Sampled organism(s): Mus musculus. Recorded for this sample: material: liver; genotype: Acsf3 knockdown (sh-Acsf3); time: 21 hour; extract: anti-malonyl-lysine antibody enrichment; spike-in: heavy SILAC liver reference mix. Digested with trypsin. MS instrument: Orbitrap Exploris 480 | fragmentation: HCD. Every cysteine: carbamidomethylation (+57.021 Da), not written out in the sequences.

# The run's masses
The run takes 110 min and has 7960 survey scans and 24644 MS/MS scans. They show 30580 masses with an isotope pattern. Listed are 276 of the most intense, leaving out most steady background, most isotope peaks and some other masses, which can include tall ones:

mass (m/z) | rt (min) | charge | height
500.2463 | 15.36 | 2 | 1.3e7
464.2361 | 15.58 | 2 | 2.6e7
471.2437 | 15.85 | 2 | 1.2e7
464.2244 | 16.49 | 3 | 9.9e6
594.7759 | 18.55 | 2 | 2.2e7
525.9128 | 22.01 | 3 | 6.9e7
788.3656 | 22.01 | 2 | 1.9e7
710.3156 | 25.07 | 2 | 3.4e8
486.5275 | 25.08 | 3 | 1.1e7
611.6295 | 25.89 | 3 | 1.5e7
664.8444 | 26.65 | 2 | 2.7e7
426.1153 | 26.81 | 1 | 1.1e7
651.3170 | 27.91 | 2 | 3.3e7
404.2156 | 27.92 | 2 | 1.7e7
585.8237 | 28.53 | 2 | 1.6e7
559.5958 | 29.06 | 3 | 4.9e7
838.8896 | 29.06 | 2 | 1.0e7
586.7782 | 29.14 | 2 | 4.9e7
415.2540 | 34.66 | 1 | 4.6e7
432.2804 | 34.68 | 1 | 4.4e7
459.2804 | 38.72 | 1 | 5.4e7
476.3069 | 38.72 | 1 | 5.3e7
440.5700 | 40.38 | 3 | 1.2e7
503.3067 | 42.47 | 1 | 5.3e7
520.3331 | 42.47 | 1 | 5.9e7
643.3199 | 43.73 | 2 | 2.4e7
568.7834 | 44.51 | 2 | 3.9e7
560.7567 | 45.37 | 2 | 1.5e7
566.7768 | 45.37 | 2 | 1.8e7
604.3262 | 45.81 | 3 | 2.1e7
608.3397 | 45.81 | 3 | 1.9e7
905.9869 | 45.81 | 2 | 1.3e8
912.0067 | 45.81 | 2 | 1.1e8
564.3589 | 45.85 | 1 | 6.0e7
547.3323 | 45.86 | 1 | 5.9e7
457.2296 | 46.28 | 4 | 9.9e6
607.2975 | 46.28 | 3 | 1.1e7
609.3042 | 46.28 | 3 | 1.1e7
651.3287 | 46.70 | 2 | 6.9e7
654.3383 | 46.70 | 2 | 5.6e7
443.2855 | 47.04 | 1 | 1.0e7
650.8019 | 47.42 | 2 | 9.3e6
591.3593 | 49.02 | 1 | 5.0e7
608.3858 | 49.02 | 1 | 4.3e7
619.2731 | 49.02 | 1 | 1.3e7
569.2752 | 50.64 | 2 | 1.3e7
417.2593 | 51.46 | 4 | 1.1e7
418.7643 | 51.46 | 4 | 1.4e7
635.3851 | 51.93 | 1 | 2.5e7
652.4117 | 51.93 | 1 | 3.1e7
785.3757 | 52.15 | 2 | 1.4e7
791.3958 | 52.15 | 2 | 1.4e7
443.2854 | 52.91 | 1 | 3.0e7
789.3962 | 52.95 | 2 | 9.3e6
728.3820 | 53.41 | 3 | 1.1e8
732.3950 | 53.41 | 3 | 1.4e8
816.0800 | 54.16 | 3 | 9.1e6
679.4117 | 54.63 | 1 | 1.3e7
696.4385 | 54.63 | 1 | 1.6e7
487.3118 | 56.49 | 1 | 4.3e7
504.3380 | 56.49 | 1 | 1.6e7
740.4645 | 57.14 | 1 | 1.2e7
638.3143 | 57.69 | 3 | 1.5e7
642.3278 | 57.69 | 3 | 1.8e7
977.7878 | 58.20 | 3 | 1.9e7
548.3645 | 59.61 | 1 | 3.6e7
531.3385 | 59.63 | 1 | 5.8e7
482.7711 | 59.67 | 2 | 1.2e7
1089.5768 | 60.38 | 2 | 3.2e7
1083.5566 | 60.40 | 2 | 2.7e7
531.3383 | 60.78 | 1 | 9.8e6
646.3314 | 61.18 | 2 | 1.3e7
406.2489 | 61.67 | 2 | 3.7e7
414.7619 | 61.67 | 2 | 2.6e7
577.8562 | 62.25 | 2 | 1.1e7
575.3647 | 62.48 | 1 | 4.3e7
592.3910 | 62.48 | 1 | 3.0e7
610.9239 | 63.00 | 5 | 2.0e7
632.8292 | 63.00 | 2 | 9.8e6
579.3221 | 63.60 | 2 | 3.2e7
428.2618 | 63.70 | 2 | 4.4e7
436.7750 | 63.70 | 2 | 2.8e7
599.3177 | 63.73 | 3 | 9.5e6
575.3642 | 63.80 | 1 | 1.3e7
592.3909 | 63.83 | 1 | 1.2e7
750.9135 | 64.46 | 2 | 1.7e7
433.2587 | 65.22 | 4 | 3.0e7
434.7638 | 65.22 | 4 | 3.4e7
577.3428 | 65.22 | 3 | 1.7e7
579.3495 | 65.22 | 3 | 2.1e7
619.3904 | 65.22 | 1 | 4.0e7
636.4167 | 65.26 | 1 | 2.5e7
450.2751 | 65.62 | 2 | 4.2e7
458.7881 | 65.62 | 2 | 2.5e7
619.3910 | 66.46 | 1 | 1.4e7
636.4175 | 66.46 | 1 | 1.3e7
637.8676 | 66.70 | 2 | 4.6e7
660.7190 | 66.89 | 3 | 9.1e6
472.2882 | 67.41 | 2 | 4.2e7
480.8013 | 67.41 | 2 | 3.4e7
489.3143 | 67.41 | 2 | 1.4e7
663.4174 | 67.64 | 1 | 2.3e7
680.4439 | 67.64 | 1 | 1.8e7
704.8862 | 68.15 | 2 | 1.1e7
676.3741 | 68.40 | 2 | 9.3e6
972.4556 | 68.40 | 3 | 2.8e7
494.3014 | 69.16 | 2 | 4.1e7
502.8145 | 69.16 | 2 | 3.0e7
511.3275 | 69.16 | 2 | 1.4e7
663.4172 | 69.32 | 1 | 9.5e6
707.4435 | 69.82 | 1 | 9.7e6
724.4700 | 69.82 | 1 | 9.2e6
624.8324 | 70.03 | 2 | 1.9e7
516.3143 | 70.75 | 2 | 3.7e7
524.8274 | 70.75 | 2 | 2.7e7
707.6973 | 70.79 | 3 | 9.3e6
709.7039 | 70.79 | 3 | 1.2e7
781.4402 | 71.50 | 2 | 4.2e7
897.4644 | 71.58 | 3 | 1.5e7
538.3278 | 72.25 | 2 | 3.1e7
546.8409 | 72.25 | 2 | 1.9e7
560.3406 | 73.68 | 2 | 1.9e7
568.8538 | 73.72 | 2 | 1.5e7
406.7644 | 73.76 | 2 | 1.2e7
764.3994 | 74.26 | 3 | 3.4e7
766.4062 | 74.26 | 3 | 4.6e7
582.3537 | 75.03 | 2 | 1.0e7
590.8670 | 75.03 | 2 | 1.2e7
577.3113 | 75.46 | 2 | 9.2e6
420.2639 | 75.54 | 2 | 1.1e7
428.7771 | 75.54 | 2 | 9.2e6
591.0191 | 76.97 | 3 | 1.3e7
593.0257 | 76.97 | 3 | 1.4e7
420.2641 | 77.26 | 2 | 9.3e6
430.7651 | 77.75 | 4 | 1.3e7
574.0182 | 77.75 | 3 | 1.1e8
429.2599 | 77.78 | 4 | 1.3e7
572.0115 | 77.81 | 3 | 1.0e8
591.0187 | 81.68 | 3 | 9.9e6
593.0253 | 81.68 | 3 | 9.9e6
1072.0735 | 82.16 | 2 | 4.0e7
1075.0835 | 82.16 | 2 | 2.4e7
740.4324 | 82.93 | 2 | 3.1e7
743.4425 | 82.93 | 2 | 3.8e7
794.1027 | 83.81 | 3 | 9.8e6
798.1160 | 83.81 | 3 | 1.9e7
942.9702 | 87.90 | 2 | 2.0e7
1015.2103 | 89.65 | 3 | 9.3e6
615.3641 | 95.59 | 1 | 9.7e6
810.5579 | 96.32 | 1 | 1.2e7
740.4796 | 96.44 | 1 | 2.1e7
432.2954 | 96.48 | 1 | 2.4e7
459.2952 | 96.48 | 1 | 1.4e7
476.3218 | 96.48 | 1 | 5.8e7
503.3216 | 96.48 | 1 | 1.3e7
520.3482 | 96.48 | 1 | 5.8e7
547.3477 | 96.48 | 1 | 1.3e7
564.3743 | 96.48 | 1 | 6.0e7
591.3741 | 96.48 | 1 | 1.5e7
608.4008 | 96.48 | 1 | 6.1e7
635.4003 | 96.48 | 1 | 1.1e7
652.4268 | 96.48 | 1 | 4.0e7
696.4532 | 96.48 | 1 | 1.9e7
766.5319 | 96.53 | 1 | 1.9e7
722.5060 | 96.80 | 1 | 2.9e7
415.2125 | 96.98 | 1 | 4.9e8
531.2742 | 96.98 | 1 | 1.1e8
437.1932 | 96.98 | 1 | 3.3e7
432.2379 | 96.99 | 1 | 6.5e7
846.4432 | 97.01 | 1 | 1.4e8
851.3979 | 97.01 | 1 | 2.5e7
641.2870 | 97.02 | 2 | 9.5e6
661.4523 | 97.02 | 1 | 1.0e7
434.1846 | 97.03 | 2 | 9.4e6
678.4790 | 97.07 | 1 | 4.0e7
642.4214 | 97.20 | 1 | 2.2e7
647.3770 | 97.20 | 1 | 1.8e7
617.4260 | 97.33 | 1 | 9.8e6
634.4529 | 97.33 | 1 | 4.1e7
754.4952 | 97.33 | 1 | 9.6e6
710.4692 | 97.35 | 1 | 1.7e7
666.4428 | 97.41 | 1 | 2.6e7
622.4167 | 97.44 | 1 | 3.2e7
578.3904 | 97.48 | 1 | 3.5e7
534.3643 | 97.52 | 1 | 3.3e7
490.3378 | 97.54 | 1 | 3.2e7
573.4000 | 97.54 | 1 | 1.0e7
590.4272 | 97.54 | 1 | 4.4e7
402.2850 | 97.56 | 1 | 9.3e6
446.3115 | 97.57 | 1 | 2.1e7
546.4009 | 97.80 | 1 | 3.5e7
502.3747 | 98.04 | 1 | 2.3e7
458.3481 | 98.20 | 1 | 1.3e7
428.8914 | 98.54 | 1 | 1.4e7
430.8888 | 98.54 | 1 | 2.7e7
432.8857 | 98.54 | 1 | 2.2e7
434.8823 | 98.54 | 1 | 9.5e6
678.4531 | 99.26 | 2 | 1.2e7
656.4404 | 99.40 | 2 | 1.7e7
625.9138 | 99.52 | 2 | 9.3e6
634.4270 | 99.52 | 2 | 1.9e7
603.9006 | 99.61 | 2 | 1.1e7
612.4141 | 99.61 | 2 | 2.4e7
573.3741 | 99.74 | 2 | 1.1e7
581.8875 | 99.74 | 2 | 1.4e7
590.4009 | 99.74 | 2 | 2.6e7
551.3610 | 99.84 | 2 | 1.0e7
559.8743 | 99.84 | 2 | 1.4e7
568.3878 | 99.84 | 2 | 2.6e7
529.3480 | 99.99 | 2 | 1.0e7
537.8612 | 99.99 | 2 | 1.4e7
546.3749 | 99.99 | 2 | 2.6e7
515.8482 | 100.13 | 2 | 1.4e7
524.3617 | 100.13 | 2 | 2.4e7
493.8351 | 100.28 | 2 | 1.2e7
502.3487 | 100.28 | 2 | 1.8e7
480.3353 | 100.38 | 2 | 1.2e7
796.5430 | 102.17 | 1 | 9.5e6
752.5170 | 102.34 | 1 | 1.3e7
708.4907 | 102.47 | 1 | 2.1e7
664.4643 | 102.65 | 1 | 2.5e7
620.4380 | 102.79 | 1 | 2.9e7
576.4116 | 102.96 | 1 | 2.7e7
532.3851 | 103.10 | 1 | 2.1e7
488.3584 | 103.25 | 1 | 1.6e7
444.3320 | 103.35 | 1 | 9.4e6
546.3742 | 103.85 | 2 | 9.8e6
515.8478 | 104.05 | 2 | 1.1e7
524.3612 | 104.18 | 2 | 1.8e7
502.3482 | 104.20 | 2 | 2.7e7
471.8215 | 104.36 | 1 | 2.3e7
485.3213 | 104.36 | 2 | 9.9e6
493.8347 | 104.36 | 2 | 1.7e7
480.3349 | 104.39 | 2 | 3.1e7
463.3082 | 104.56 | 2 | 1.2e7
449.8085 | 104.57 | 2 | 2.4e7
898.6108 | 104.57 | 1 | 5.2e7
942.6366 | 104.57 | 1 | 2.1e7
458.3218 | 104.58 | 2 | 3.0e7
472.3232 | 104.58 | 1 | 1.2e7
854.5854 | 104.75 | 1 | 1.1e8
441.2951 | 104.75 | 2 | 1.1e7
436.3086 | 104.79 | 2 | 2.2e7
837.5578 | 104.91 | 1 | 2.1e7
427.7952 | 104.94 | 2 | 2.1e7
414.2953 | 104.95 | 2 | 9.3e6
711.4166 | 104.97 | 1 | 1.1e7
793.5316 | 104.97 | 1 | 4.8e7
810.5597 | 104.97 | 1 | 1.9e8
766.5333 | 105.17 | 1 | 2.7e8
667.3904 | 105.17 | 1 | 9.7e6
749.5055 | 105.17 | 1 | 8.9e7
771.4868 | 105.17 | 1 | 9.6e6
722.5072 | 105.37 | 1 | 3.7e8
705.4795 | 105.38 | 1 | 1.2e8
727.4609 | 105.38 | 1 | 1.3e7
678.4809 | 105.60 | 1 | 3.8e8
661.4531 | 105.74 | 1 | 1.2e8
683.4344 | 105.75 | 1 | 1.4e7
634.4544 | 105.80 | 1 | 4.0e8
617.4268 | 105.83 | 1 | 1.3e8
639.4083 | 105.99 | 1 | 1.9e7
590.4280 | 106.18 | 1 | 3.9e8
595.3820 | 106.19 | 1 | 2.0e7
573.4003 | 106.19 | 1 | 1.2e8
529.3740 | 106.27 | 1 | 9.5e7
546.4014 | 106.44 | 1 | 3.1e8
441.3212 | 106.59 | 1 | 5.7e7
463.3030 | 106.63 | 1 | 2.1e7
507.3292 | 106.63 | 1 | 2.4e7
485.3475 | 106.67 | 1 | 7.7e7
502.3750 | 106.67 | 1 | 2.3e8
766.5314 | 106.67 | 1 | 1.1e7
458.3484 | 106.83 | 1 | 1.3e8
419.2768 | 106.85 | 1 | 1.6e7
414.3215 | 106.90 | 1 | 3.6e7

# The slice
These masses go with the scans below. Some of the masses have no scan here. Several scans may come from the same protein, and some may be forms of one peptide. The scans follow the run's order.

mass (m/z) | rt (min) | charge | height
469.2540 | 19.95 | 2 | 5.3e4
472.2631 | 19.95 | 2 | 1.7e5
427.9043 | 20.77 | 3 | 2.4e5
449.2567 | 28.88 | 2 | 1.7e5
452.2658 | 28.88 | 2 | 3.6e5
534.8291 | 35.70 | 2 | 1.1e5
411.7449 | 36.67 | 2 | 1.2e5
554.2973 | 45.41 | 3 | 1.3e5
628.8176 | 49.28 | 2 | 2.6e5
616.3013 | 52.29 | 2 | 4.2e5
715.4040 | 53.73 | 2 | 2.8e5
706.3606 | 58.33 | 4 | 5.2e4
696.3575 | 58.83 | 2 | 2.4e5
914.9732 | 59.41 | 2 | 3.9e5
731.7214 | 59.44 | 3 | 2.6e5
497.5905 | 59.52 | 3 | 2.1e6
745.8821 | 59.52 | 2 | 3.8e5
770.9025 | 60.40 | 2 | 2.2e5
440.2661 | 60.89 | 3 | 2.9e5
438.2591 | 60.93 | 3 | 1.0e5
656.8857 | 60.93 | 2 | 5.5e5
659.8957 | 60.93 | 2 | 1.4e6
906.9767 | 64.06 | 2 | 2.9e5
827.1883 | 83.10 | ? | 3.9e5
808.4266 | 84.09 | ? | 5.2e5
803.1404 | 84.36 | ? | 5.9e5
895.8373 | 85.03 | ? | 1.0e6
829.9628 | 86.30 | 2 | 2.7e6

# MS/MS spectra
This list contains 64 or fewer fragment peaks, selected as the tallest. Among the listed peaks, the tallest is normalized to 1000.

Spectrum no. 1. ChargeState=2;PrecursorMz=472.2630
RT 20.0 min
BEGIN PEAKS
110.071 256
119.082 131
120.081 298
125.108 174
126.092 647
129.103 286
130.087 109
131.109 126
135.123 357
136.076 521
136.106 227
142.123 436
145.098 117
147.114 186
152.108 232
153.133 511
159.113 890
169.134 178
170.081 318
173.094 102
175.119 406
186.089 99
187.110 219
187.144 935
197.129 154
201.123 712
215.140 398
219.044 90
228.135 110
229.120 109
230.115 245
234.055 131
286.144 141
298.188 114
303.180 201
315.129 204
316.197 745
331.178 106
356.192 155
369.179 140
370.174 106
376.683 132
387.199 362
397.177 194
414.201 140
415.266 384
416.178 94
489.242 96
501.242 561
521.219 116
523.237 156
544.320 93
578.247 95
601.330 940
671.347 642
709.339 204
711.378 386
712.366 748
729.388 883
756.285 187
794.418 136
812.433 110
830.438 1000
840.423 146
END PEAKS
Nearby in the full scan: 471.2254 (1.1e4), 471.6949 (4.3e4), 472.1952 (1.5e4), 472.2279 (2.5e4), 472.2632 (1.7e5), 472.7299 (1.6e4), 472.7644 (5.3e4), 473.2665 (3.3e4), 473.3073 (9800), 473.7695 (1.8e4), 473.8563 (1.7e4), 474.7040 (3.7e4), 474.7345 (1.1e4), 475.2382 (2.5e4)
Call: LTQGEVYK[+6.0201]
Estimated confidence: 0.99
Protein: Fatty acid synthase (Fasn, P19096)
Fragment assignments: y1 (153.133), y2 (316.197), y3 (415.266), y5 (601.330), y6 (729.388), y7 (830.438), b2 (215.140), y1-H2O (135.123), y1-NH3 (136.106), y2-H2O (298.188), y6-H2O (711.378), y6-NH3 (712.366), y6-H2O++ (356.192), y7-H2O (812.433), b2-H2O (197.129), a2 (187.144), internal-QG (186.089), internal-EV-CO (201.123), internal-EV (229.120), internal-TQ (230.115), internal-QGE (315.129), internal-QGEV (414.201), internal-TQGE (416.178), immonium Y (136.076)

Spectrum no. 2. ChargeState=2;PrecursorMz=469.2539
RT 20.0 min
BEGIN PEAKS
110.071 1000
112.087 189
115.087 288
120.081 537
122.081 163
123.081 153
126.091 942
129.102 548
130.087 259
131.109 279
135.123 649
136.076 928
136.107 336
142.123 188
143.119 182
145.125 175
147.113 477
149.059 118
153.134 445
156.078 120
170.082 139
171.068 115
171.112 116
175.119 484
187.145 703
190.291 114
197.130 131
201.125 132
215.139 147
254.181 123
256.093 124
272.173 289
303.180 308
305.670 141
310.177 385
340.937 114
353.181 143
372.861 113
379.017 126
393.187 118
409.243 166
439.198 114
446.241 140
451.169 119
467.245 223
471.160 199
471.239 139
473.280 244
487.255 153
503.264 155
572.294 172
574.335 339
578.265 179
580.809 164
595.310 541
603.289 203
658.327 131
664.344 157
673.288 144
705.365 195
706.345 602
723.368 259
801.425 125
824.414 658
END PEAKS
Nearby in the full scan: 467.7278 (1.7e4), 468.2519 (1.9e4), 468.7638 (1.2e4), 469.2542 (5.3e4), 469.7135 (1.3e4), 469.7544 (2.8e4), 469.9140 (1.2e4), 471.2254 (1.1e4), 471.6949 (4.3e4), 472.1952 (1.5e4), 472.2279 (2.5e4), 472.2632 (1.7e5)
Compared with scan 1, this peptide measures about 6.02 Da lighter. Shared peaks include scan 1's b2. Moved by the same mass: scan 1's y1 to 147.113, y2 to 310.177, y3 to 409.243, y5 to 595.310, y6 to 723.368.
Call: LTQGEVYK
Estimated confidence: 0.99
Protein: Fatty acid synthase (Fasn, P19096)
Fragment assignments: y1 (147.113), y2 (310.177), y3 (409.243), y5 (595.310), y6 (723.368), y7 (824.414), b2 (215.139), y1-H2O (129.102), y1-NH3 (130.087), y6-NH3 (706.345), y6-H2O++ (353.181), b2-H2O (197.130), a2 (187.145), immonium Y (136.076)

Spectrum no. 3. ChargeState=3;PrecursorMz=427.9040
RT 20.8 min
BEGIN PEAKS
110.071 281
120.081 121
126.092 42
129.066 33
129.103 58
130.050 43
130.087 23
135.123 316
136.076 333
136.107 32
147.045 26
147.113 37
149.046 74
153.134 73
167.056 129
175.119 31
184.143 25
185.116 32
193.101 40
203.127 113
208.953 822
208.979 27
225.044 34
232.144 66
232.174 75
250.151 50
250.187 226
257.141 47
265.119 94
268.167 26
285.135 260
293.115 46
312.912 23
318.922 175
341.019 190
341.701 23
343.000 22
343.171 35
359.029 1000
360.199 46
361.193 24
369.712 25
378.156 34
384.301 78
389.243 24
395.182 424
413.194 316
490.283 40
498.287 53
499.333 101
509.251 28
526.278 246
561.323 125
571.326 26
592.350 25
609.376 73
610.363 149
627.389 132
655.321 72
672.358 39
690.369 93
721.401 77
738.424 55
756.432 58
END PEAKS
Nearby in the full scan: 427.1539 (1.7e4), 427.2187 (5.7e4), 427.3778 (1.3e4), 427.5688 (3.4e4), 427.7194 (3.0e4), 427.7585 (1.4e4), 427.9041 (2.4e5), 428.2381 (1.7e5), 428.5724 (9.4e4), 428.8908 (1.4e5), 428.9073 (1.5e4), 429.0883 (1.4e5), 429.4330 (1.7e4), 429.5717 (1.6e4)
Call: HFQLEQDK[+6.0201]PK[+6.0201]
Estimated confidence: 0.99
Protein: Fatty acid synthase (Fasn, P19096)
Fragment assignments: y1 (153.134), y2 (250.187), y3 (384.301), y4 (499.333), y5 (627.389), y6 (756.432), b2 (285.135), b3 (413.194), b4 (526.278), b5 (655.321), y1-H2O (135.123), y1-NH3 (136.107), y2-H2O (232.174), y3-NH3++ (184.143), y5-H2O (609.376), y5-NH3 (610.363), y6-H2O (738.424), y6-H2O++ (369.712), y8-H2O++ (490.283), b3-H2O (395.182), b4-NH3 (509.251), a2 (257.141), a4 (498.287), immonium H (110.071), immonium F (120.081)

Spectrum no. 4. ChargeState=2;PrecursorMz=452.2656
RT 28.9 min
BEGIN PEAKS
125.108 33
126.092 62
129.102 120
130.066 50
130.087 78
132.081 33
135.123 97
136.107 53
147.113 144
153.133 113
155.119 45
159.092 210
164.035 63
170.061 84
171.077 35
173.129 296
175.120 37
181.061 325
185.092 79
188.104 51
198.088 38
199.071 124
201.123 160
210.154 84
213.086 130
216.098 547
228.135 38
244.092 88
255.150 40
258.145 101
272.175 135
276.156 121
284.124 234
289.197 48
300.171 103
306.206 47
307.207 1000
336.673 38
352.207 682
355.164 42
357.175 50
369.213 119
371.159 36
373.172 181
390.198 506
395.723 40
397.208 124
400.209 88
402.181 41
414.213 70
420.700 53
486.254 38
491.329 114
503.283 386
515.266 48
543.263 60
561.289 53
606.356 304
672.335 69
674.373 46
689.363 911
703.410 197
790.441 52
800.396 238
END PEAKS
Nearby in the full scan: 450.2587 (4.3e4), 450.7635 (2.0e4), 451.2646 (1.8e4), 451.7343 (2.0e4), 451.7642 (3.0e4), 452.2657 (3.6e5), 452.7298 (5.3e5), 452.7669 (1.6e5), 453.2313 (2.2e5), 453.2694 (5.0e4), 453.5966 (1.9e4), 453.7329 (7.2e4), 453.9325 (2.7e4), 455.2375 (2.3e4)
Call: LSPDAIPGK[+6.0201]
Estimated confidence: 0.99
Protein: Fatty acid synthase (Fasn, P19096)
Fragment assignments: y1 (153.133), y2 (210.154), y3 (307.207), y5 (491.329), y6 (606.356), y7 (703.410), y7++ (352.207), y8 (790.441), y8++ (395.723), b2 (201.123), y1-H2O (135.123), y1-NH3 (136.107), y3-H2O (289.197), a2 (173.129), internal-PDA (284.124), internal-SPDA (371.159), internal-PDAI (397.208)

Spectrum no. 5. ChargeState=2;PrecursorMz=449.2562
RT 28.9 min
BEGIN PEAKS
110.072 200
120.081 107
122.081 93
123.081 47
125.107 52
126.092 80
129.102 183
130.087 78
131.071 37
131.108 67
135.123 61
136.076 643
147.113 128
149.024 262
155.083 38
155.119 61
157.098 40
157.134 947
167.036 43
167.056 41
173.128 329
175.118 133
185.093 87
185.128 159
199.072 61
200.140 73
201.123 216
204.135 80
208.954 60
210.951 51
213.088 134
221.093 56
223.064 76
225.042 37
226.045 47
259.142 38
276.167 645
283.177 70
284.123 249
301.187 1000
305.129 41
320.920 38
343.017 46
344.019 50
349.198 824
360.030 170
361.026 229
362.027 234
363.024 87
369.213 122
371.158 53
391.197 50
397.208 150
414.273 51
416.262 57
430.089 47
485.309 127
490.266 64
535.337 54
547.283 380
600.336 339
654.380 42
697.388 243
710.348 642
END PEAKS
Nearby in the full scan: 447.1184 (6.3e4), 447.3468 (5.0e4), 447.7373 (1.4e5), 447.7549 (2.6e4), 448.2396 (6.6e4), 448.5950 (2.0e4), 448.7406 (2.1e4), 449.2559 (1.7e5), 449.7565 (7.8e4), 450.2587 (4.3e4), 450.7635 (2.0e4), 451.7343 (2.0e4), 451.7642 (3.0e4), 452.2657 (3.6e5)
Relative to scan 4, the neutral mass is about 6.02 Da lighter. Shared peaks include that scan's b2. Shifted by that mass: that scan's y1 to 147.113, y2 to 204.135, y3 to 301.187, y5 to 485.309, y6 to 600.336.
Call: LSPDAIPGK
Estimated confidence: 0.99
Protein: Fatty acid synthase (Fasn, P19096)
Fragment assignments: y1 (147.113), y2 (204.135), y3 (301.187), y4 (414.273), y5 (485.309), y6 (600.336), y7 (697.388), y7++ (349.198), b2 (201.123), y1-H2O (129.102), y1-NH3 (130.087), y3-H2O (283.177), a2 (173.128), internal-PDA (284.123), internal-SPDA (371.158), internal-PDAI (397.208)

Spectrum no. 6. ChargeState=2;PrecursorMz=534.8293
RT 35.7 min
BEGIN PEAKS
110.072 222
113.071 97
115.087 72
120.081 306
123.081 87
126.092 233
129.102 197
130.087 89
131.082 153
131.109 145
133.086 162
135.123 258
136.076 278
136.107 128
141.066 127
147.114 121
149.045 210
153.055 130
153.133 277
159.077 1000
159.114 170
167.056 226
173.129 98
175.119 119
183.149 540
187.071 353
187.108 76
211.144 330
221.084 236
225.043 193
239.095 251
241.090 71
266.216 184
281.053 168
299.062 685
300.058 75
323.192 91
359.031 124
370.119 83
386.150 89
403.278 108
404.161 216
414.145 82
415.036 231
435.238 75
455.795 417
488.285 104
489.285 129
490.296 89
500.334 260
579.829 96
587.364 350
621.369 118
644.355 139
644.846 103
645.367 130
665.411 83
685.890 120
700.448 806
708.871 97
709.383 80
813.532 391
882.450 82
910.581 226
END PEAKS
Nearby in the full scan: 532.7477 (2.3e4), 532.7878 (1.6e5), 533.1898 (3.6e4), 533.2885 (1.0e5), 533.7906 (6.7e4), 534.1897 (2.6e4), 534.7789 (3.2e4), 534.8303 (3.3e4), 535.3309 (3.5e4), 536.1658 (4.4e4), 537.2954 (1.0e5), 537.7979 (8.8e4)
Call: GTPLISPHIK[+6.0201]
Estimated confidence: 0.99
Protein: Fatty acid synthase (Fasn, P19096)
Fragment assignments: y1 (153.133), y2 (266.216), y3 (403.278), y4 (500.334), y5 (587.364), y6 (700.448), y7 (813.532), y8 (910.581), y8++ (455.795), b2 (159.077), y1-H2O (135.123), y1-NH3 (136.107), b2-H2O (141.066), a2 (131.082), internal-ISPH (435.238), immonium H (110.072)

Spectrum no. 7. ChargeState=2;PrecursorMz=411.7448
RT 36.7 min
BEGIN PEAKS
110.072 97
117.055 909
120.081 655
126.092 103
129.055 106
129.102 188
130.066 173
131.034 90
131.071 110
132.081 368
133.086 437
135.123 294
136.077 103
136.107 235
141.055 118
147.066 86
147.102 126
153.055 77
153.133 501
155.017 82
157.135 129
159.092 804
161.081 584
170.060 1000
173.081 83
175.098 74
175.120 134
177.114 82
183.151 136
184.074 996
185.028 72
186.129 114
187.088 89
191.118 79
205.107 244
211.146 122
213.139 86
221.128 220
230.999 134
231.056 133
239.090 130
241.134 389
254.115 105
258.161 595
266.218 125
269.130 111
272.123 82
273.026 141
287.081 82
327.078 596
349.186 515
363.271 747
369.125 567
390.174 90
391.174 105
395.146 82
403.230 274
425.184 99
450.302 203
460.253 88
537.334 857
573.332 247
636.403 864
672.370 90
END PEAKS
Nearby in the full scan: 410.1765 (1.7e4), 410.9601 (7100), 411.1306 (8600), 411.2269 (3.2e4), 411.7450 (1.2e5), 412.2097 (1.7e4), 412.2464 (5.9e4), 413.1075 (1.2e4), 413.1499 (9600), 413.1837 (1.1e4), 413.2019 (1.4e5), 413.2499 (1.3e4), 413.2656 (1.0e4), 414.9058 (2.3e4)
Call: WVSSPLK[+6.0201]
Estimated confidence: 0.99
Protein: Fatty acid synthase (Fasn, P19096) (or a close relative)
Fragment assignments: y1 (153.133), y2 (266.218), y3 (363.271), y4 (450.302), y5 (537.334), y6 (636.403), y1-H2O (135.123), y1-NH3 (136.107), a2 (258.161), precursor-NH3++ (403.230), internal-SSP-H2O (254.115), internal-SSP (272.123), immonium W (159.092)

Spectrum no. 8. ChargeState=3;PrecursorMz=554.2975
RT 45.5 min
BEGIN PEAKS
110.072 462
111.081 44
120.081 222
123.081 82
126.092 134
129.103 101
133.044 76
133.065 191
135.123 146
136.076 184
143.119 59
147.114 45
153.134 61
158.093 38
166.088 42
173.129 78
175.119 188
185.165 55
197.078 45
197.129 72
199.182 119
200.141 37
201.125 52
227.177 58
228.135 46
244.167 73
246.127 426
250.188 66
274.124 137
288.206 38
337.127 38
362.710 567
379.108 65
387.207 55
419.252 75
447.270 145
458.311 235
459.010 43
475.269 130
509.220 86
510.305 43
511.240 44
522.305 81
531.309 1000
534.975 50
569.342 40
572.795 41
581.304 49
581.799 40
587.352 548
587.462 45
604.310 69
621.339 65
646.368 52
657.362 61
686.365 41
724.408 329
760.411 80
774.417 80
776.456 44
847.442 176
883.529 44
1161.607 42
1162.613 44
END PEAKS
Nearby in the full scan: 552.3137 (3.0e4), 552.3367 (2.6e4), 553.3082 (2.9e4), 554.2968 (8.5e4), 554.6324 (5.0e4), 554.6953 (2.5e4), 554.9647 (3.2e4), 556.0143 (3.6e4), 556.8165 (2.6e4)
Call: CILLSNLSNTSHAPK[+6.0201]
Estimated confidence: 0.95
Protein: Fatty acid synthase (Fasn, P19096)
Fragment assignments: y1 (153.134), y2 (250.188), y6 (646.368), y7 (760.411), y8 (847.442), y11 (1161.607), y11++ (581.304), b2 (274.124), b3 (387.207), y1-H2O (135.123), y11-NH3++ (572.795), a1 (133.044), a2 (246.127), immonium H (110.072), y11 isotope (1162.613)

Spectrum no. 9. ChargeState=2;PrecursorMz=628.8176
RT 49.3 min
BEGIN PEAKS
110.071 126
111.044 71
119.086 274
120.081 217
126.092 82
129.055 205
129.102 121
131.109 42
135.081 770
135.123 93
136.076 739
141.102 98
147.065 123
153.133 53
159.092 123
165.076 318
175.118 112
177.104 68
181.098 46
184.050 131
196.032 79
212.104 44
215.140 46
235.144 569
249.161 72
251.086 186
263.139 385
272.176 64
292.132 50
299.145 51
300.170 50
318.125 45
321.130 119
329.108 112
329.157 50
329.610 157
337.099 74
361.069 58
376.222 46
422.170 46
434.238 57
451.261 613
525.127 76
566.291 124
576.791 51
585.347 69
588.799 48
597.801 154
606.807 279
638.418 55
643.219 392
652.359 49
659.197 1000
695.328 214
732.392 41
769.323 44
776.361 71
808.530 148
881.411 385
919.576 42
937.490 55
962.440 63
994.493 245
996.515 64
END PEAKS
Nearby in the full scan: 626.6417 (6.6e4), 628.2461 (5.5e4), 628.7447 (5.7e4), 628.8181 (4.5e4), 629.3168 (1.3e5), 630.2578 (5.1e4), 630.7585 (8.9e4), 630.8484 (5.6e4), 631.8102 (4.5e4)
Call: VYLWEDPNSK[+6.0201]
Estimated confidence: 0.99
Protein: Fatty acid synthase (Fasn, P19096)
Fragment assignments: y1 (153.133), y4 (451.261), y5 (566.291), y6 (695.328), y7 (881.411), y8 (994.493), b2 (263.139), b3 (376.222), y1-H2O (135.123), y4-NH3 (434.238), a2 (235.144), immonium Y (136.076), immonium W (159.092)

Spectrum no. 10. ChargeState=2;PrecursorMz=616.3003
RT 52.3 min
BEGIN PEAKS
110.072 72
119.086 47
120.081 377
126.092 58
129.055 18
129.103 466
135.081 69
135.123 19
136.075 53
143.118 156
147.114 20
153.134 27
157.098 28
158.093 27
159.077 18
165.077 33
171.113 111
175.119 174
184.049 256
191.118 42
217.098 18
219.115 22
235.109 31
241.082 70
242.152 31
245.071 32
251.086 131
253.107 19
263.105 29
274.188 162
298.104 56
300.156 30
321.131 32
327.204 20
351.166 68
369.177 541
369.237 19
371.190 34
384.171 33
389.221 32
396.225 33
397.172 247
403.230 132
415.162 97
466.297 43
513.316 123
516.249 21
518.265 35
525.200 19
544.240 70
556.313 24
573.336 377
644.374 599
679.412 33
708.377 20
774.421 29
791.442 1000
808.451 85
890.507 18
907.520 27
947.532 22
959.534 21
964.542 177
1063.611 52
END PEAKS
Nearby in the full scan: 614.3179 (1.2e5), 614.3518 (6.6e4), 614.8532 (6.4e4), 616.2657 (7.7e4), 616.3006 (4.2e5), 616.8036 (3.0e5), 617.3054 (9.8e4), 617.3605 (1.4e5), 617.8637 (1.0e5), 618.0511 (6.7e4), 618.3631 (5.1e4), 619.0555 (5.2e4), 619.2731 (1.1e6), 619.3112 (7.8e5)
Call: [-17.0265]-QEGVFAK[+86.0004]EVR
Estimated confidence: 0.99
Protein: Fatty acid synthase (Fasn, P19096)
Fragment assignments: y1 (175.119), y2 (274.188), y3 (403.230), b2 (241.082), b3 (298.104), b4 (397.172), b5 (544.240), y1-NH3 (158.093), a4 (369.177), a5 (516.249), immonium F (120.081)

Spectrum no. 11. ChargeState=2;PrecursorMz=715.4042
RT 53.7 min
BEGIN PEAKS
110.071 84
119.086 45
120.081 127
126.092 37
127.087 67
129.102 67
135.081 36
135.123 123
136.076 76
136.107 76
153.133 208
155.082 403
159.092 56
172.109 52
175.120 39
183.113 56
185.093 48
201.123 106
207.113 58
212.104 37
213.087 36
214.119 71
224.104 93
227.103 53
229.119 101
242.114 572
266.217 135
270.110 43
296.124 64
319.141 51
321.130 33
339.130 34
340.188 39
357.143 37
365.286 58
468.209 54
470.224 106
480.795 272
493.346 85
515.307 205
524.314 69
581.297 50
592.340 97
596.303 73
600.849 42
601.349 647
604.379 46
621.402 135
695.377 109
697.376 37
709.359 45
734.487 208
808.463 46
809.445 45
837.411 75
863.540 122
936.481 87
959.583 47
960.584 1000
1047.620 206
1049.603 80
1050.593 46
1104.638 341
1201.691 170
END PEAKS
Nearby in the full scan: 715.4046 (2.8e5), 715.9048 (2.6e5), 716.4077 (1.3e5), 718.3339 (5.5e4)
Call: LDPGSPELQQVLK[+6.0201]
Estimated confidence: 0.99
Protein: Fatty acid synthase (Fasn, P19096)
Fragment assignments: y1 (153.133), y2 (266.217), y3 (365.286), y4 (493.346), y5 (621.402), y6 (734.487), y8 (960.584), y8++ (480.795), y9 (1047.620), y9++ (524.314), y10 (1104.638), y11 (1201.691), y11++ (601.349), b2 (229.119), b5 (470.224), y1-H2O (135.123), y1-NH3 (136.107), y5-NH3 (604.379), y9-H2O++ (515.307), y11-H2O++ (592.340), a2 (201.123), internal-PG-CO (127.087), internal-PG (155.082), internal-SP (185.093), internal-DP (213.087), internal-PGS-H2O (224.104), internal-PE (227.103), internal-PGS (242.114), internal-DPG (270.110), internal-PEL (340.188), internal-DPGS (357.143), internal-PGSPE (468.209), internal-PGSPEL (581.297), internal-PELQQ (596.303), internal-PELQQV (695.377)

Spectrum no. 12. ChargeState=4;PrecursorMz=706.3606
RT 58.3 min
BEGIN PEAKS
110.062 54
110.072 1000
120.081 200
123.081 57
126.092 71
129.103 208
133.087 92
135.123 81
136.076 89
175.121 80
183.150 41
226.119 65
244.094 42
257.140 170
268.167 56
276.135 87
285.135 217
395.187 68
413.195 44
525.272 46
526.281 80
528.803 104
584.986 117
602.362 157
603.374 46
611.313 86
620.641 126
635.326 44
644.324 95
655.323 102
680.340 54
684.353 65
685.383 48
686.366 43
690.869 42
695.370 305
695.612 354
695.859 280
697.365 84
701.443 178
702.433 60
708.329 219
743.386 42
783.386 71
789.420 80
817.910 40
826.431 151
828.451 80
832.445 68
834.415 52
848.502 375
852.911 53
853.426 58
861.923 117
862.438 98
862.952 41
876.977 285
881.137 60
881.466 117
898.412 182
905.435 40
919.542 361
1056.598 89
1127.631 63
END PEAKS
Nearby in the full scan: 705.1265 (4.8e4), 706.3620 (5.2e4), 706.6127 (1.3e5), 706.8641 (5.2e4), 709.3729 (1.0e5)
Relative to scan 3, this peptide measures about 1540.72 Da heavier. Recurring here: that scan's b2, b3, b4 and b5.
Call: HFQLEQDK[+86.0004]PKEQTAHAFVNVLTR
Estimated confidence: 0.60
Other contenders: HFQLEQDKPK[+86.0004]EQTAHAFVNVLTR 0.40
Protein: Fatty acid synthase (Fasn, P19096)
Fragment assignments under the best match: y1 (175.121), y5 (602.362), y6 (701.443), y7 (848.502), y8 (919.542), y9 (1056.598), y9++ (528.803), y10 (1127.631), y13++ (743.386), b2 (285.135), b3 (413.195), b4 (526.281), b5 (655.323), b6 (783.386), b7 (898.412), b3-H2O (395.187), a2 (257.140), internal-QD (244.094), internal-FQ (276.135), immonium H (110.072), immonium F (120.081)

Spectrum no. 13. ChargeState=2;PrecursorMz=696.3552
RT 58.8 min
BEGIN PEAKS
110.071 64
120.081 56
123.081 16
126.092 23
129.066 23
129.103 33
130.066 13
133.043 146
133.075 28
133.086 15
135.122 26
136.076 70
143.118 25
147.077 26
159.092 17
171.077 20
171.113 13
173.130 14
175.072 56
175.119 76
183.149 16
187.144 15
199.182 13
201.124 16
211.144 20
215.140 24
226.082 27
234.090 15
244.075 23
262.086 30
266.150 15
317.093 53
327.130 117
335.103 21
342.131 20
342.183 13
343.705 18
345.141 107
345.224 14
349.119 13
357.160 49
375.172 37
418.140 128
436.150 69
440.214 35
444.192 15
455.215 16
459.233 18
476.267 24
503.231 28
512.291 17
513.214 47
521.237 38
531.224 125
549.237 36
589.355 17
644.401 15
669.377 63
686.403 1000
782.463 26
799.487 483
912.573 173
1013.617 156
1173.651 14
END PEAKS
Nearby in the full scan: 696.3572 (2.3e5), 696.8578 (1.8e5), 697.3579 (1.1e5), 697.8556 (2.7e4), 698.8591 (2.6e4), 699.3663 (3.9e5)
Call: SSCTIIPLMK[+86.0004]R
Estimated confidence: 0.99
Protein: Fatty acid synthase (Fasn, P19096)
Fragment assignments: y1 (175.119), b2 (175.072), b3 (335.103), b4 (436.150), b5 (549.237), y3-NH3 (503.231), b3-H2O (317.093), b4-H2O (418.140), b5-H2O (531.224), a2 (147.077), a5 (521.237), immonium C(cam) (133.043)

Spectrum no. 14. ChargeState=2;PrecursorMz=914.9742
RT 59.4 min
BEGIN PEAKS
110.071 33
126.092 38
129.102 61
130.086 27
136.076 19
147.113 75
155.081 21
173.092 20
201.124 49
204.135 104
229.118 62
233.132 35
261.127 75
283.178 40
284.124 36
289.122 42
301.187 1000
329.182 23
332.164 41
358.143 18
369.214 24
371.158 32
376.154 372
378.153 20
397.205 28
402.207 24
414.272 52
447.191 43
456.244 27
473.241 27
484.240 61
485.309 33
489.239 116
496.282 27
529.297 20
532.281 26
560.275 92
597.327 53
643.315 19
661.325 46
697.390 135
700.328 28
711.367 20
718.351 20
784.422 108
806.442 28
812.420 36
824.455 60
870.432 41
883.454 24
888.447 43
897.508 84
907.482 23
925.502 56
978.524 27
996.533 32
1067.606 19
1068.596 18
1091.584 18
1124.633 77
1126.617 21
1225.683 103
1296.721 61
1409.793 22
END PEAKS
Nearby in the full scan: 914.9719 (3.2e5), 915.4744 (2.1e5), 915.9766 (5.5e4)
Against scan 5, the neutral mass is about 931.44 Da heavier. Recurring here: scan 5's y1, y2, y3, y4, y5 and y7.
Call: DIM[+15.9949]LATGK[+86.0004]LSPDAIPGK
Estimated confidence: 0.99
Protein: Fatty acid synthase (Fasn, P19096)
Fragment assignments: y1 (147.113), y2 (204.135), y3 (301.187), y4 (414.272), y5 (485.309), y7 (697.390), y8 (784.422), y9 (897.508), b2 (229.118), b3 (376.154), b4 (489.239), b5 (560.275), b6 (661.325), b7 (718.351), y1-H2O (129.102), y1-NH3 (130.086), y3-H2O (283.178), b3-H2O (358.143), b6-CH4SO (597.327), b6-H2O (643.315), b7-H2O (700.328), a2 (201.124), a5 (532.281), internal-PG (155.081), internal-AT (173.092), internal-IM[+15.9949]-CO (233.132), internal-IM[+15.9949] (261.127), internal-PDA (284.124), internal-M[+15.9949]LA (332.164), internal-SPDA (371.158)

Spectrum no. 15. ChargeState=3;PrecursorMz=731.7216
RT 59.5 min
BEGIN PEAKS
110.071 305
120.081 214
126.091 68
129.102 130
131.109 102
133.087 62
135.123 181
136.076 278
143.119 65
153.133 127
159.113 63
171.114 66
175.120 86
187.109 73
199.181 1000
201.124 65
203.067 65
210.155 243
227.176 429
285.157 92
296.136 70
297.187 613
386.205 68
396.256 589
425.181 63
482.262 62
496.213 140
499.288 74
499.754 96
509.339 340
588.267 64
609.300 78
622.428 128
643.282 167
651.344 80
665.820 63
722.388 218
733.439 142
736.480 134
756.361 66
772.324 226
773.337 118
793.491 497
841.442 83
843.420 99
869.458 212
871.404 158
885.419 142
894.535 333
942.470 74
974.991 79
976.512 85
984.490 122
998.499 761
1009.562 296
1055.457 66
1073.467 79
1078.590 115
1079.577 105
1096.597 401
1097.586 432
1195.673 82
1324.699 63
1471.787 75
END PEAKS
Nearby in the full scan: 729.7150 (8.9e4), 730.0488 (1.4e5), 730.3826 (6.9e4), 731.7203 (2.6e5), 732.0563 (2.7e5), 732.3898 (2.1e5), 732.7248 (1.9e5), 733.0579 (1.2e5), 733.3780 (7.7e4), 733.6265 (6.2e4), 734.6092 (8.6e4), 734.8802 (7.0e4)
Call: LLEASHAFEVSDTGNLIVSGK[+6.0201]
Estimated confidence: 0.99
Protein: Fatty acid synthase (Fasn, P19096)
Fragment assignments: y1 (153.133), y2 (210.155), y3 (297.187), y4 (396.256), y5 (509.339), y6 (622.428), y7 (736.480), y8 (793.491), y9 (894.535), y10 (1009.562), y11 (1096.597), y12 (1195.673), y13 (1324.699), y14 (1471.787), b2 (227.176), b6 (651.344), b7 (722.388), b8 (869.458), b9 (998.499), b9++ (499.754), y1-H2O (135.123), y11-H2O (1078.590), y11-NH3 (1079.577), y19-H2O++ (974.991), a2 (199.181), internal-VS-CO (159.113), internal-VS (187.109), internal-SD (203.067), internal-GNL (285.157), internal-ASH (296.136), internal-TGNL (386.205), internal-EASH (425.181), immonium H (110.071), immonium F (120.081)

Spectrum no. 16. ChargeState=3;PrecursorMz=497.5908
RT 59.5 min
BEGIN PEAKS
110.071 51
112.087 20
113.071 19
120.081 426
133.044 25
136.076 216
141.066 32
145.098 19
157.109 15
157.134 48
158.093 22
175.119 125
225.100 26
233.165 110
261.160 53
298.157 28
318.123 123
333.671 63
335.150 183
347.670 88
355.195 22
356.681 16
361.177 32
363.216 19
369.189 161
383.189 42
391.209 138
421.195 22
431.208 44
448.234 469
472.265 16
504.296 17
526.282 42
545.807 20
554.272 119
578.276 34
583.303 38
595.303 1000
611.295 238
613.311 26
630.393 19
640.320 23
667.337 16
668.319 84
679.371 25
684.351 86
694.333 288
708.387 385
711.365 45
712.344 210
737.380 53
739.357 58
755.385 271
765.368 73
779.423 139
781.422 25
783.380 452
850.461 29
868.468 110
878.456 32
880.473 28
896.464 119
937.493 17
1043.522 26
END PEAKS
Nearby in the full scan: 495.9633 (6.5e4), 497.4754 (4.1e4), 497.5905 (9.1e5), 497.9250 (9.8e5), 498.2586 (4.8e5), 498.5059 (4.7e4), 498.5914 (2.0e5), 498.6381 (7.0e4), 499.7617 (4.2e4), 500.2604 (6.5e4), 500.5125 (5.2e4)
Call: RSFYGTALFLCR
Estimated confidence: 0.99
Protein: Fatty acid synthase (Fasn, P19096)
Fragment assignments: y1 (175.119), y2 (335.150), y3 (448.234), y4 (595.303), y4++ (298.157), y5 (708.387), y6 (779.423), y7 (880.473), y8 (937.493), b3 (391.209), b4 (554.272), b5 (611.295), b6 (712.344), b7 (783.380), b8 (896.464), y1-H2O (157.109), y1-NH3 (158.093), y2-NH3 (318.123), y3-NH3 (431.208), y4-NH3 (578.276), b6-H2O (694.333), b6-H2O++ (347.670), b7-H2O (765.368), b7-H2O++ (383.189), b8-H2O (878.456), a3 (363.216), a4 (526.282), a5 (583.303), a6 (684.351), a7 (755.385), a8 (868.468), internal-LF-CO (233.165), internal-LF (261.160), immonium R-NH3 (112.087), immonium F (120.081), immonium C(cam) (133.044), immonium Y (136.076)

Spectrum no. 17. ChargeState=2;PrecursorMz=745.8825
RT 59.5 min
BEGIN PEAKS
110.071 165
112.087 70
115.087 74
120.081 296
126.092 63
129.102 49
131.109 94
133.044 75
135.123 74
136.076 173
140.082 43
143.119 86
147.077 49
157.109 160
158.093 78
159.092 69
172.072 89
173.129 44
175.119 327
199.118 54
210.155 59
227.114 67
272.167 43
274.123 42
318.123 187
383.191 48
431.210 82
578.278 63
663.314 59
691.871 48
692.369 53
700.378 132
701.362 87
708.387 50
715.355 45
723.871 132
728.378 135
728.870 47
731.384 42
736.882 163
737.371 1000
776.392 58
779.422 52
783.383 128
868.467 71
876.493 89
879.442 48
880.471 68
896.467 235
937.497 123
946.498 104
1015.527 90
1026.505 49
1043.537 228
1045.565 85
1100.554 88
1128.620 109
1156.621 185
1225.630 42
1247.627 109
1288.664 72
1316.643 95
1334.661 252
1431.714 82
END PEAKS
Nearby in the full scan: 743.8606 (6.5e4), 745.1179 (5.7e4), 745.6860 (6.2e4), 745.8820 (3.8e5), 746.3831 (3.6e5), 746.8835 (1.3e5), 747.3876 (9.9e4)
The same neutral mass as scan 16, at another charge and at about the same time. The peaks in common include that scan's b7, b8, y1, y5, y6, y7 and y8.
Call: RSFYGTALFLCR
Estimated confidence: 0.99
Protein: Fatty acid synthase (Fasn, P19096)
Fragment assignments: y1 (175.119), y5 (708.387), y6 (779.422), y7 (880.471), y8 (937.497), y9 (1100.554), y10 (1247.627), y11 (1334.661), b7 (783.383), b8 (896.467), b9 (1043.537), b10 (1156.621), b11 (1316.643), y1-H2O (157.109), y1-NH3 (158.093), y2-NH3 (318.123), y3-NH3 (431.210), y4-NH3 (578.278), b2-NH3 (227.114), b7-H2O++ (383.191), b8-NH3 (879.442), b9-NH3 (1026.505), a8 (868.467), a10 (1128.620), precursor-H2O++ (736.882), precursor-NH3++ (737.371), internal-LC (274.123), immonium R-NH3 (112.087), immonium F (120.081), immonium C(cam) (133.044), immonium Y (136.076)

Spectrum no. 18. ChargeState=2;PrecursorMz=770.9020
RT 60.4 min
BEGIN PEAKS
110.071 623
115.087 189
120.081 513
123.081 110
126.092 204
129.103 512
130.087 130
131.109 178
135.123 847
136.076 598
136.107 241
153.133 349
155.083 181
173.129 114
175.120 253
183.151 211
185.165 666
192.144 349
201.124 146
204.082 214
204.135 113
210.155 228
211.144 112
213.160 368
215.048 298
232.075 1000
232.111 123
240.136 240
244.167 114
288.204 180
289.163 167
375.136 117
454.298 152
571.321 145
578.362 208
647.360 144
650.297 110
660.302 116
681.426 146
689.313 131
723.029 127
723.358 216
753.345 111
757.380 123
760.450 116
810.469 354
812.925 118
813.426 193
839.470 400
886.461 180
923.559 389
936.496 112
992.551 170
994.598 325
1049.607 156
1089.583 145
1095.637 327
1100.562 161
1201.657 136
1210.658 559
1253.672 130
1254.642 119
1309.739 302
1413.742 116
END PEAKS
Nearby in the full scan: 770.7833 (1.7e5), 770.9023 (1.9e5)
Call: ACVDTALENLSTLK[+6.0201]
Estimated confidence: 0.99
Protein: Fatty acid synthase (Fasn, P19096)
Fragment assignments: y1 (153.133), y4 (454.298), y6 (681.426), y7 (810.469), y8 (923.559), y9 (994.598), y10 (1095.637), y11 (1210.658), y12 (1309.739), b2 (232.075), y1-H2O (135.123), y1-NH3 (136.107), a2 (204.082), internal-CVD (375.136)

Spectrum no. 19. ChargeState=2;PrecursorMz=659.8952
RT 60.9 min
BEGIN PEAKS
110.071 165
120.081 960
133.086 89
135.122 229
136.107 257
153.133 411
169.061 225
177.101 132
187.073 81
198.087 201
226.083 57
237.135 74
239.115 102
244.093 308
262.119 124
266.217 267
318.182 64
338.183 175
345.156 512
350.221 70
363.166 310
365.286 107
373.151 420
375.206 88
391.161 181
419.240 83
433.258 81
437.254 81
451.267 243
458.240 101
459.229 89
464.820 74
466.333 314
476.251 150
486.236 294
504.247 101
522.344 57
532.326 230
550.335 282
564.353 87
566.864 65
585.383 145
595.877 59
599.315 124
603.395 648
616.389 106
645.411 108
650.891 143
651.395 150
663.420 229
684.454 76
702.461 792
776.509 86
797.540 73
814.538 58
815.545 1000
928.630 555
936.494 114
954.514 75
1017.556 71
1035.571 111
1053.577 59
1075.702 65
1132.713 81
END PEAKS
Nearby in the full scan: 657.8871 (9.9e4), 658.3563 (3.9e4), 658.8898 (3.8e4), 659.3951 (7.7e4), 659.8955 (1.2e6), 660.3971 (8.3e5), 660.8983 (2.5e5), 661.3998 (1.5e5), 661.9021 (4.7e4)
Call: EGGFLLVHTVLK[+6.0201]
Estimated confidence: 0.99
Protein: Fatty acid synthase (Fasn, P19096)
Fragment assignments: y1 (153.133), y2 (266.217), y3 (365.286), y4 (466.333), y5 (603.395), y6 (702.461), y7 (815.545), y8 (928.630), y8++ (464.820), y9 (1075.702), y10 (1132.713), y10++ (566.864), b2 (187.073), b3 (244.093), b4 (391.161), b5 (504.247), b9 (954.514), b10 (1053.577), y1-H2O (135.122), y1-NH3 (136.107), y5-H2O (585.383), y6-H2O (684.454), y7-H2O (797.540), b2-H2O (169.061), b3-H2O (226.083), b4-H2O (373.151), b5-H2O (486.236), b6-H2O (599.315), b9-H2O (936.494), b10-H2O (1035.571), a4 (363.166), a5 (476.251), precursor-H2O++ (650.891), internal-VH (237.135), internal-HT (239.115), internal-GGF (262.119), internal-GFL (318.182), internal-VHT (338.183), internal-LVH (350.221), internal-GGFL (375.206), internal-VHTV (437.254), internal-LVHT (451.267), immonium H (110.071), immonium F (120.081), precursor-H2O++ isotope (651.395)

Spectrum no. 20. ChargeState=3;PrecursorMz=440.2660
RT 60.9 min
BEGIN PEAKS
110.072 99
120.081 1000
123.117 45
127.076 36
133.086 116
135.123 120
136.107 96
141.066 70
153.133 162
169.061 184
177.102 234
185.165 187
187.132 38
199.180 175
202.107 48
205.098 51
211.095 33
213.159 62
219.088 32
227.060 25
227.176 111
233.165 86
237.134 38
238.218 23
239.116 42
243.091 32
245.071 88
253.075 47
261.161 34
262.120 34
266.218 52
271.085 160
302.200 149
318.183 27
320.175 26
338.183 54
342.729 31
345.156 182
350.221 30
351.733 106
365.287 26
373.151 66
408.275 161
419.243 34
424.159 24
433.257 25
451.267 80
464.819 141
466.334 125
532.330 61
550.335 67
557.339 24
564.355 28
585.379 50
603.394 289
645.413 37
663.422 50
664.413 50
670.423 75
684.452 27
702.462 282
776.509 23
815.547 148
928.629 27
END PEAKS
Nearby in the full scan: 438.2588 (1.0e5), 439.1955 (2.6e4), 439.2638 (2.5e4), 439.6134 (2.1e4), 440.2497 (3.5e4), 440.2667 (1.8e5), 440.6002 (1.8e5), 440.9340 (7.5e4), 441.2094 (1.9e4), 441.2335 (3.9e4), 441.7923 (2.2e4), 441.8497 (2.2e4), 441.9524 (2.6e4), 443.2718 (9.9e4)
The same neutral mass as scan 19, in a different charge state and at about the same time. Recurring here: that scan's y2, y3, y4, y5, y6, y7, y8 and y8++.
Call: EGGFLLVHTVLK[+6.0201]
Estimated confidence: 0.99
Protein: Fatty acid synthase (Fasn, P19096)
Fragment assignments: y1 (153.133), y2 (266.218), y3 (365.287), y4 (466.334), y5 (603.394), y5++ (302.200), y6 (702.462), y6++ (351.733), y7 (815.547), y7++ (408.275), y8 (928.629), y8++ (464.819), y1-H2O (135.123), y1-NH3 (136.107), y5-H2O (585.379), y6-H2O (684.452), y6-H2O++ (342.729), b2-H2O (169.061), b4-H2O (373.151), internal-GF-CO (177.102), internal-LV-CO (185.165), internal-LL-CO (199.180), internal-GF (205.098), internal-LV (213.159), internal-LL (227.176), internal-FL-CO (233.165), internal-VH (237.134), internal-HT (239.116), internal-FL (261.161), internal-GGF (262.120), internal-GFL (318.183), internal-VHT-H2O (320.175), internal-VHT (338.183), internal-LVH (350.221), internal-LVHT (451.267), immonium H (110.072), immonium F (120.081)

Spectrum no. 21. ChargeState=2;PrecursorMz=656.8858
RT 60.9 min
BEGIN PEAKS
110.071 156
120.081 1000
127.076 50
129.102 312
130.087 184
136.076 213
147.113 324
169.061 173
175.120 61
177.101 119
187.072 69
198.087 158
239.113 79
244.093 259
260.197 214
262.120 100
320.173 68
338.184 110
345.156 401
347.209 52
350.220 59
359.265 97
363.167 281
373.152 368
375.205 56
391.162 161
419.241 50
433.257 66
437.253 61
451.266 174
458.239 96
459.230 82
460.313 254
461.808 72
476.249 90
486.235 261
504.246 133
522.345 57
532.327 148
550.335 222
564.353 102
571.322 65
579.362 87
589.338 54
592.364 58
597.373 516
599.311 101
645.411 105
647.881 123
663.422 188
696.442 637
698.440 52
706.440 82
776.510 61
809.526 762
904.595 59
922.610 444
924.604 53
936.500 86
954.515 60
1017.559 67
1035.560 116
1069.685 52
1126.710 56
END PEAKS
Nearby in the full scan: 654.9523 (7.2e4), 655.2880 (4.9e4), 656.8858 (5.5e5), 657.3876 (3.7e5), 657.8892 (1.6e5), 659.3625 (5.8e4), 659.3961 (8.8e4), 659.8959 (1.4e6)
Against scan 19, this peptide measures about 6.02 Da lighter. Shared peaks include scan 19's b2, b3, b4, b5 and b9. Moved by the same mass: scan 19's y1 to 147.113, y2 to 260.197, y3 to 359.265, y4 to 460.313, y5 to 597.373.
Call: EGGFLLVHTVLK
Estimated confidence: 0.99
Protein: Fatty acid synthase (Fasn, P19096)
Fragment assignments: y1 (147.113), y2 (260.197), y3 (359.265), y4 (460.313), y5 (597.373), y6 (696.442), y7 (809.526), y8 (922.610), y8++ (461.808), y9 (1069.685), y10 (1126.710), y11++ (592.364), b2 (187.072), b3 (244.093), b4 (391.162), b5 (504.246), b9 (954.515), y1-H2O (129.102), y1-NH3 (130.087), y5-H2O (579.362), y8-H2O (904.595), b2-H2O (169.061), b4-H2O (373.152), b5-H2O (486.235), b9-H2O (936.500), b10-H2O (1035.560), a4 (363.167), a5 (476.249), precursor-H2O++ (647.881), internal-HT (239.113), internal-GGF (262.120), internal-VHT-H2O (320.173), internal-VHT (338.184), internal-LVH (350.220), internal-GGFL (375.205), internal-VHTV (437.253), internal-LVHT (451.266), immonium H (110.071), immonium F (120.081)

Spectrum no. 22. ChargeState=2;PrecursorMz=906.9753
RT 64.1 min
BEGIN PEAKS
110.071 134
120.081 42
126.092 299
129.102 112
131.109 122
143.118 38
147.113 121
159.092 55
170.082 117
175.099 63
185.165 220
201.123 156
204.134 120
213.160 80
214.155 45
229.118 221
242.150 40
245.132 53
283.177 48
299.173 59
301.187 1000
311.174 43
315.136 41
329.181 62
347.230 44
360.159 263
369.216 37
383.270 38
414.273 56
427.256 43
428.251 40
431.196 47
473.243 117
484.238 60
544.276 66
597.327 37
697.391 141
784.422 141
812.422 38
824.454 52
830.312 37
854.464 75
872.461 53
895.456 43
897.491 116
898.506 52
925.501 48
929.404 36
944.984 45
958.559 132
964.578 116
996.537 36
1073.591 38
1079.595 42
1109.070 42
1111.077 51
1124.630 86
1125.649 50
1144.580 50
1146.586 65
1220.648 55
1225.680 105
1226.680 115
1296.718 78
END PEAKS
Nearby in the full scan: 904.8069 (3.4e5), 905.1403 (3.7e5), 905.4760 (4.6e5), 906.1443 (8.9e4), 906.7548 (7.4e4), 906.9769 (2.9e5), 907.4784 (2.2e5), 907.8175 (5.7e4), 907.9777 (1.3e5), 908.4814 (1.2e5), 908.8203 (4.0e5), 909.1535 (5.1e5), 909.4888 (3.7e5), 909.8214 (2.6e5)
Relative to scan 14, the neutral mass is about 16.00 Da lighter. Recurring here: that scan's b2, y1, y2, y3, y4, y7 and y8. Shifted by that mass: that scan's b3 to 360.159, b4 to 473.243, b5 to 544.276.
Call: DIMLATGK[+86.0004]LSPDAIPGK
Estimated confidence: 0.99
Protein: Fatty acid synthase (Fasn, P19096)
Fragment assignments: y1 (147.113), y2 (204.134), y3 (301.187), y4 (414.273), y7 (697.391), y8 (784.422), b2 (229.118), b3 (360.159), b4 (473.243), b5 (544.276), y1-H2O (129.102), y3-H2O (283.177), a2 (201.123), internal-IM (245.132)

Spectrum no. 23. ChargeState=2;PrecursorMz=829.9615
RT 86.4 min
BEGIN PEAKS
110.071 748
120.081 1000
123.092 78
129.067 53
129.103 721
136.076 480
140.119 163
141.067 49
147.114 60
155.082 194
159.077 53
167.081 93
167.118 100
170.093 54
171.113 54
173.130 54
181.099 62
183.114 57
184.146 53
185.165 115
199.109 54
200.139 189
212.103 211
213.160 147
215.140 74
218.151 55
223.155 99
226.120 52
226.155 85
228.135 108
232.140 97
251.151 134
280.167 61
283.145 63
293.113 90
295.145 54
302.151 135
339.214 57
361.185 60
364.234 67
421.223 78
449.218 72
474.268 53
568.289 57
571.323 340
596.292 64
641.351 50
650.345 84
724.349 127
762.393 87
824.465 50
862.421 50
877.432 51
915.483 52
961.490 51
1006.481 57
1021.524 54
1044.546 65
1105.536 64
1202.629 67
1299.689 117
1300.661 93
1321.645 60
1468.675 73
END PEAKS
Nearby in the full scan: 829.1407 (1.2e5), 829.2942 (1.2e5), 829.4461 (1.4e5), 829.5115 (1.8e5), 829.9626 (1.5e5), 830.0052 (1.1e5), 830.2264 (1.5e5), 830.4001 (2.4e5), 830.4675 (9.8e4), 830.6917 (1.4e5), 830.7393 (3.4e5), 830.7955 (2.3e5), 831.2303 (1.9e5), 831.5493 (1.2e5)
Call: VIFPGTGYLCLVWK[+6.0201]
Estimated confidence: 0.45
Protein: Fatty acid synthase (Fasn, P19096), if the peptide is right
Fragment assignments: y2 (339.214), y6 (824.465), y8 (1044.546), y10 (1202.629), y11 (1299.689), y11++ (650.345), b2 (213.160), y11-H2O++ (641.351), a2 (185.165), internal-FPG (302.151), immonium F (120.081), immonium Y (136.076)

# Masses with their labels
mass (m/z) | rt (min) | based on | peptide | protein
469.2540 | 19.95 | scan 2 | LTQGEVYK | Fasn
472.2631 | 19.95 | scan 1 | LTQGEVYK[+6.0201] | Fasn
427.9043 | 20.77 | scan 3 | HFQLEQDK[+6.0201]PK[+6.0201] | Fasn
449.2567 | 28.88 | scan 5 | LSPDAIPGK | Fasn
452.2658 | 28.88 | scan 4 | LSPDAIPGK[+6.0201] | Fasn
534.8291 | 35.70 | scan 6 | GTPLISPHIK[+6.0201] | Fasn
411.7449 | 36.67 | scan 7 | WVSSPLK[+6.0201] | Fasn (or a close relative)
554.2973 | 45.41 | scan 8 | CILLSNLSNTSHAPK[+6.0201] | Fasn
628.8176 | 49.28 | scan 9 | VYLWEDPNSK[+6.0201] | Fasn
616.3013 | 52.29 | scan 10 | [-17.0265]-QEGVFAK[+86.0004]EVR | Fasn
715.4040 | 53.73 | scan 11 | LDPGSPELQQVLK[+6.0201] | Fasn
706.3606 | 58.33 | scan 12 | HFQLEQDK[+86.0004]PKEQTAHAFVNVLTR (site uncertain) | Fasn
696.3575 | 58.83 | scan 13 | SSCTIIPLMK[+86.0004]R | Fasn
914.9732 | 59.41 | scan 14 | DIM[+15.9949]LATGK[+86.0004]LSPDAIPGK | Fasn
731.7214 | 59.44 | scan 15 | LLEASHAFEVSDTGNLIVSGK[+6.0201] | Fasn
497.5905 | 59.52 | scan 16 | RSFYGTALFLCR | Fasn
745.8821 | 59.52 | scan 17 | RSFYGTALFLCR | Fasn
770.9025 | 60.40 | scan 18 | ACVDTALENLSTLK[+6.0201] | Fasn
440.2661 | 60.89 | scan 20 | EGGFLLVHTVLK[+6.0201] | Fasn
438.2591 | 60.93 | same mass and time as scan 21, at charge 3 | EGGFLLVHTVLK | Fasn
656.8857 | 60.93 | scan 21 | EGGFLLVHTVLK | Fasn
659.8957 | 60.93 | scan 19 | EGGFLLVHTVLK[+6.0201] | Fasn
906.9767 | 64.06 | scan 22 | DIMLATGK[+86.0004]LSPDAIPGK | Fasn
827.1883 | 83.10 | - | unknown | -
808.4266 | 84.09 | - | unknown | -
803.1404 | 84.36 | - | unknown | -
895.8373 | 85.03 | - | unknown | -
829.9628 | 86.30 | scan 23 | VIFPGTGYLCLVWK[+6.0201] (only a guess) | Fasn, if the peptide is right

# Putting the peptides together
- Scans 1, 2, 3, 4, 5, 6, 7, 8, 9, 10, 11, 12, 13, 14, 15, 16, 17, 18, 19, 20, 21 and 22: 16 peptides of Fatty acid synthase (Fasn, P19096). These scans cover residues 667-676, 777-787, 826-835, 937-967, 986-993, 1221-1234, 1333-1344, 1387-1398, 1464-1491, 1509-1531, 1539-1545 and 1568-1584 of its 2504 residues. 1 of the peptides could also come from a close relative. Scan 23 may belong here too.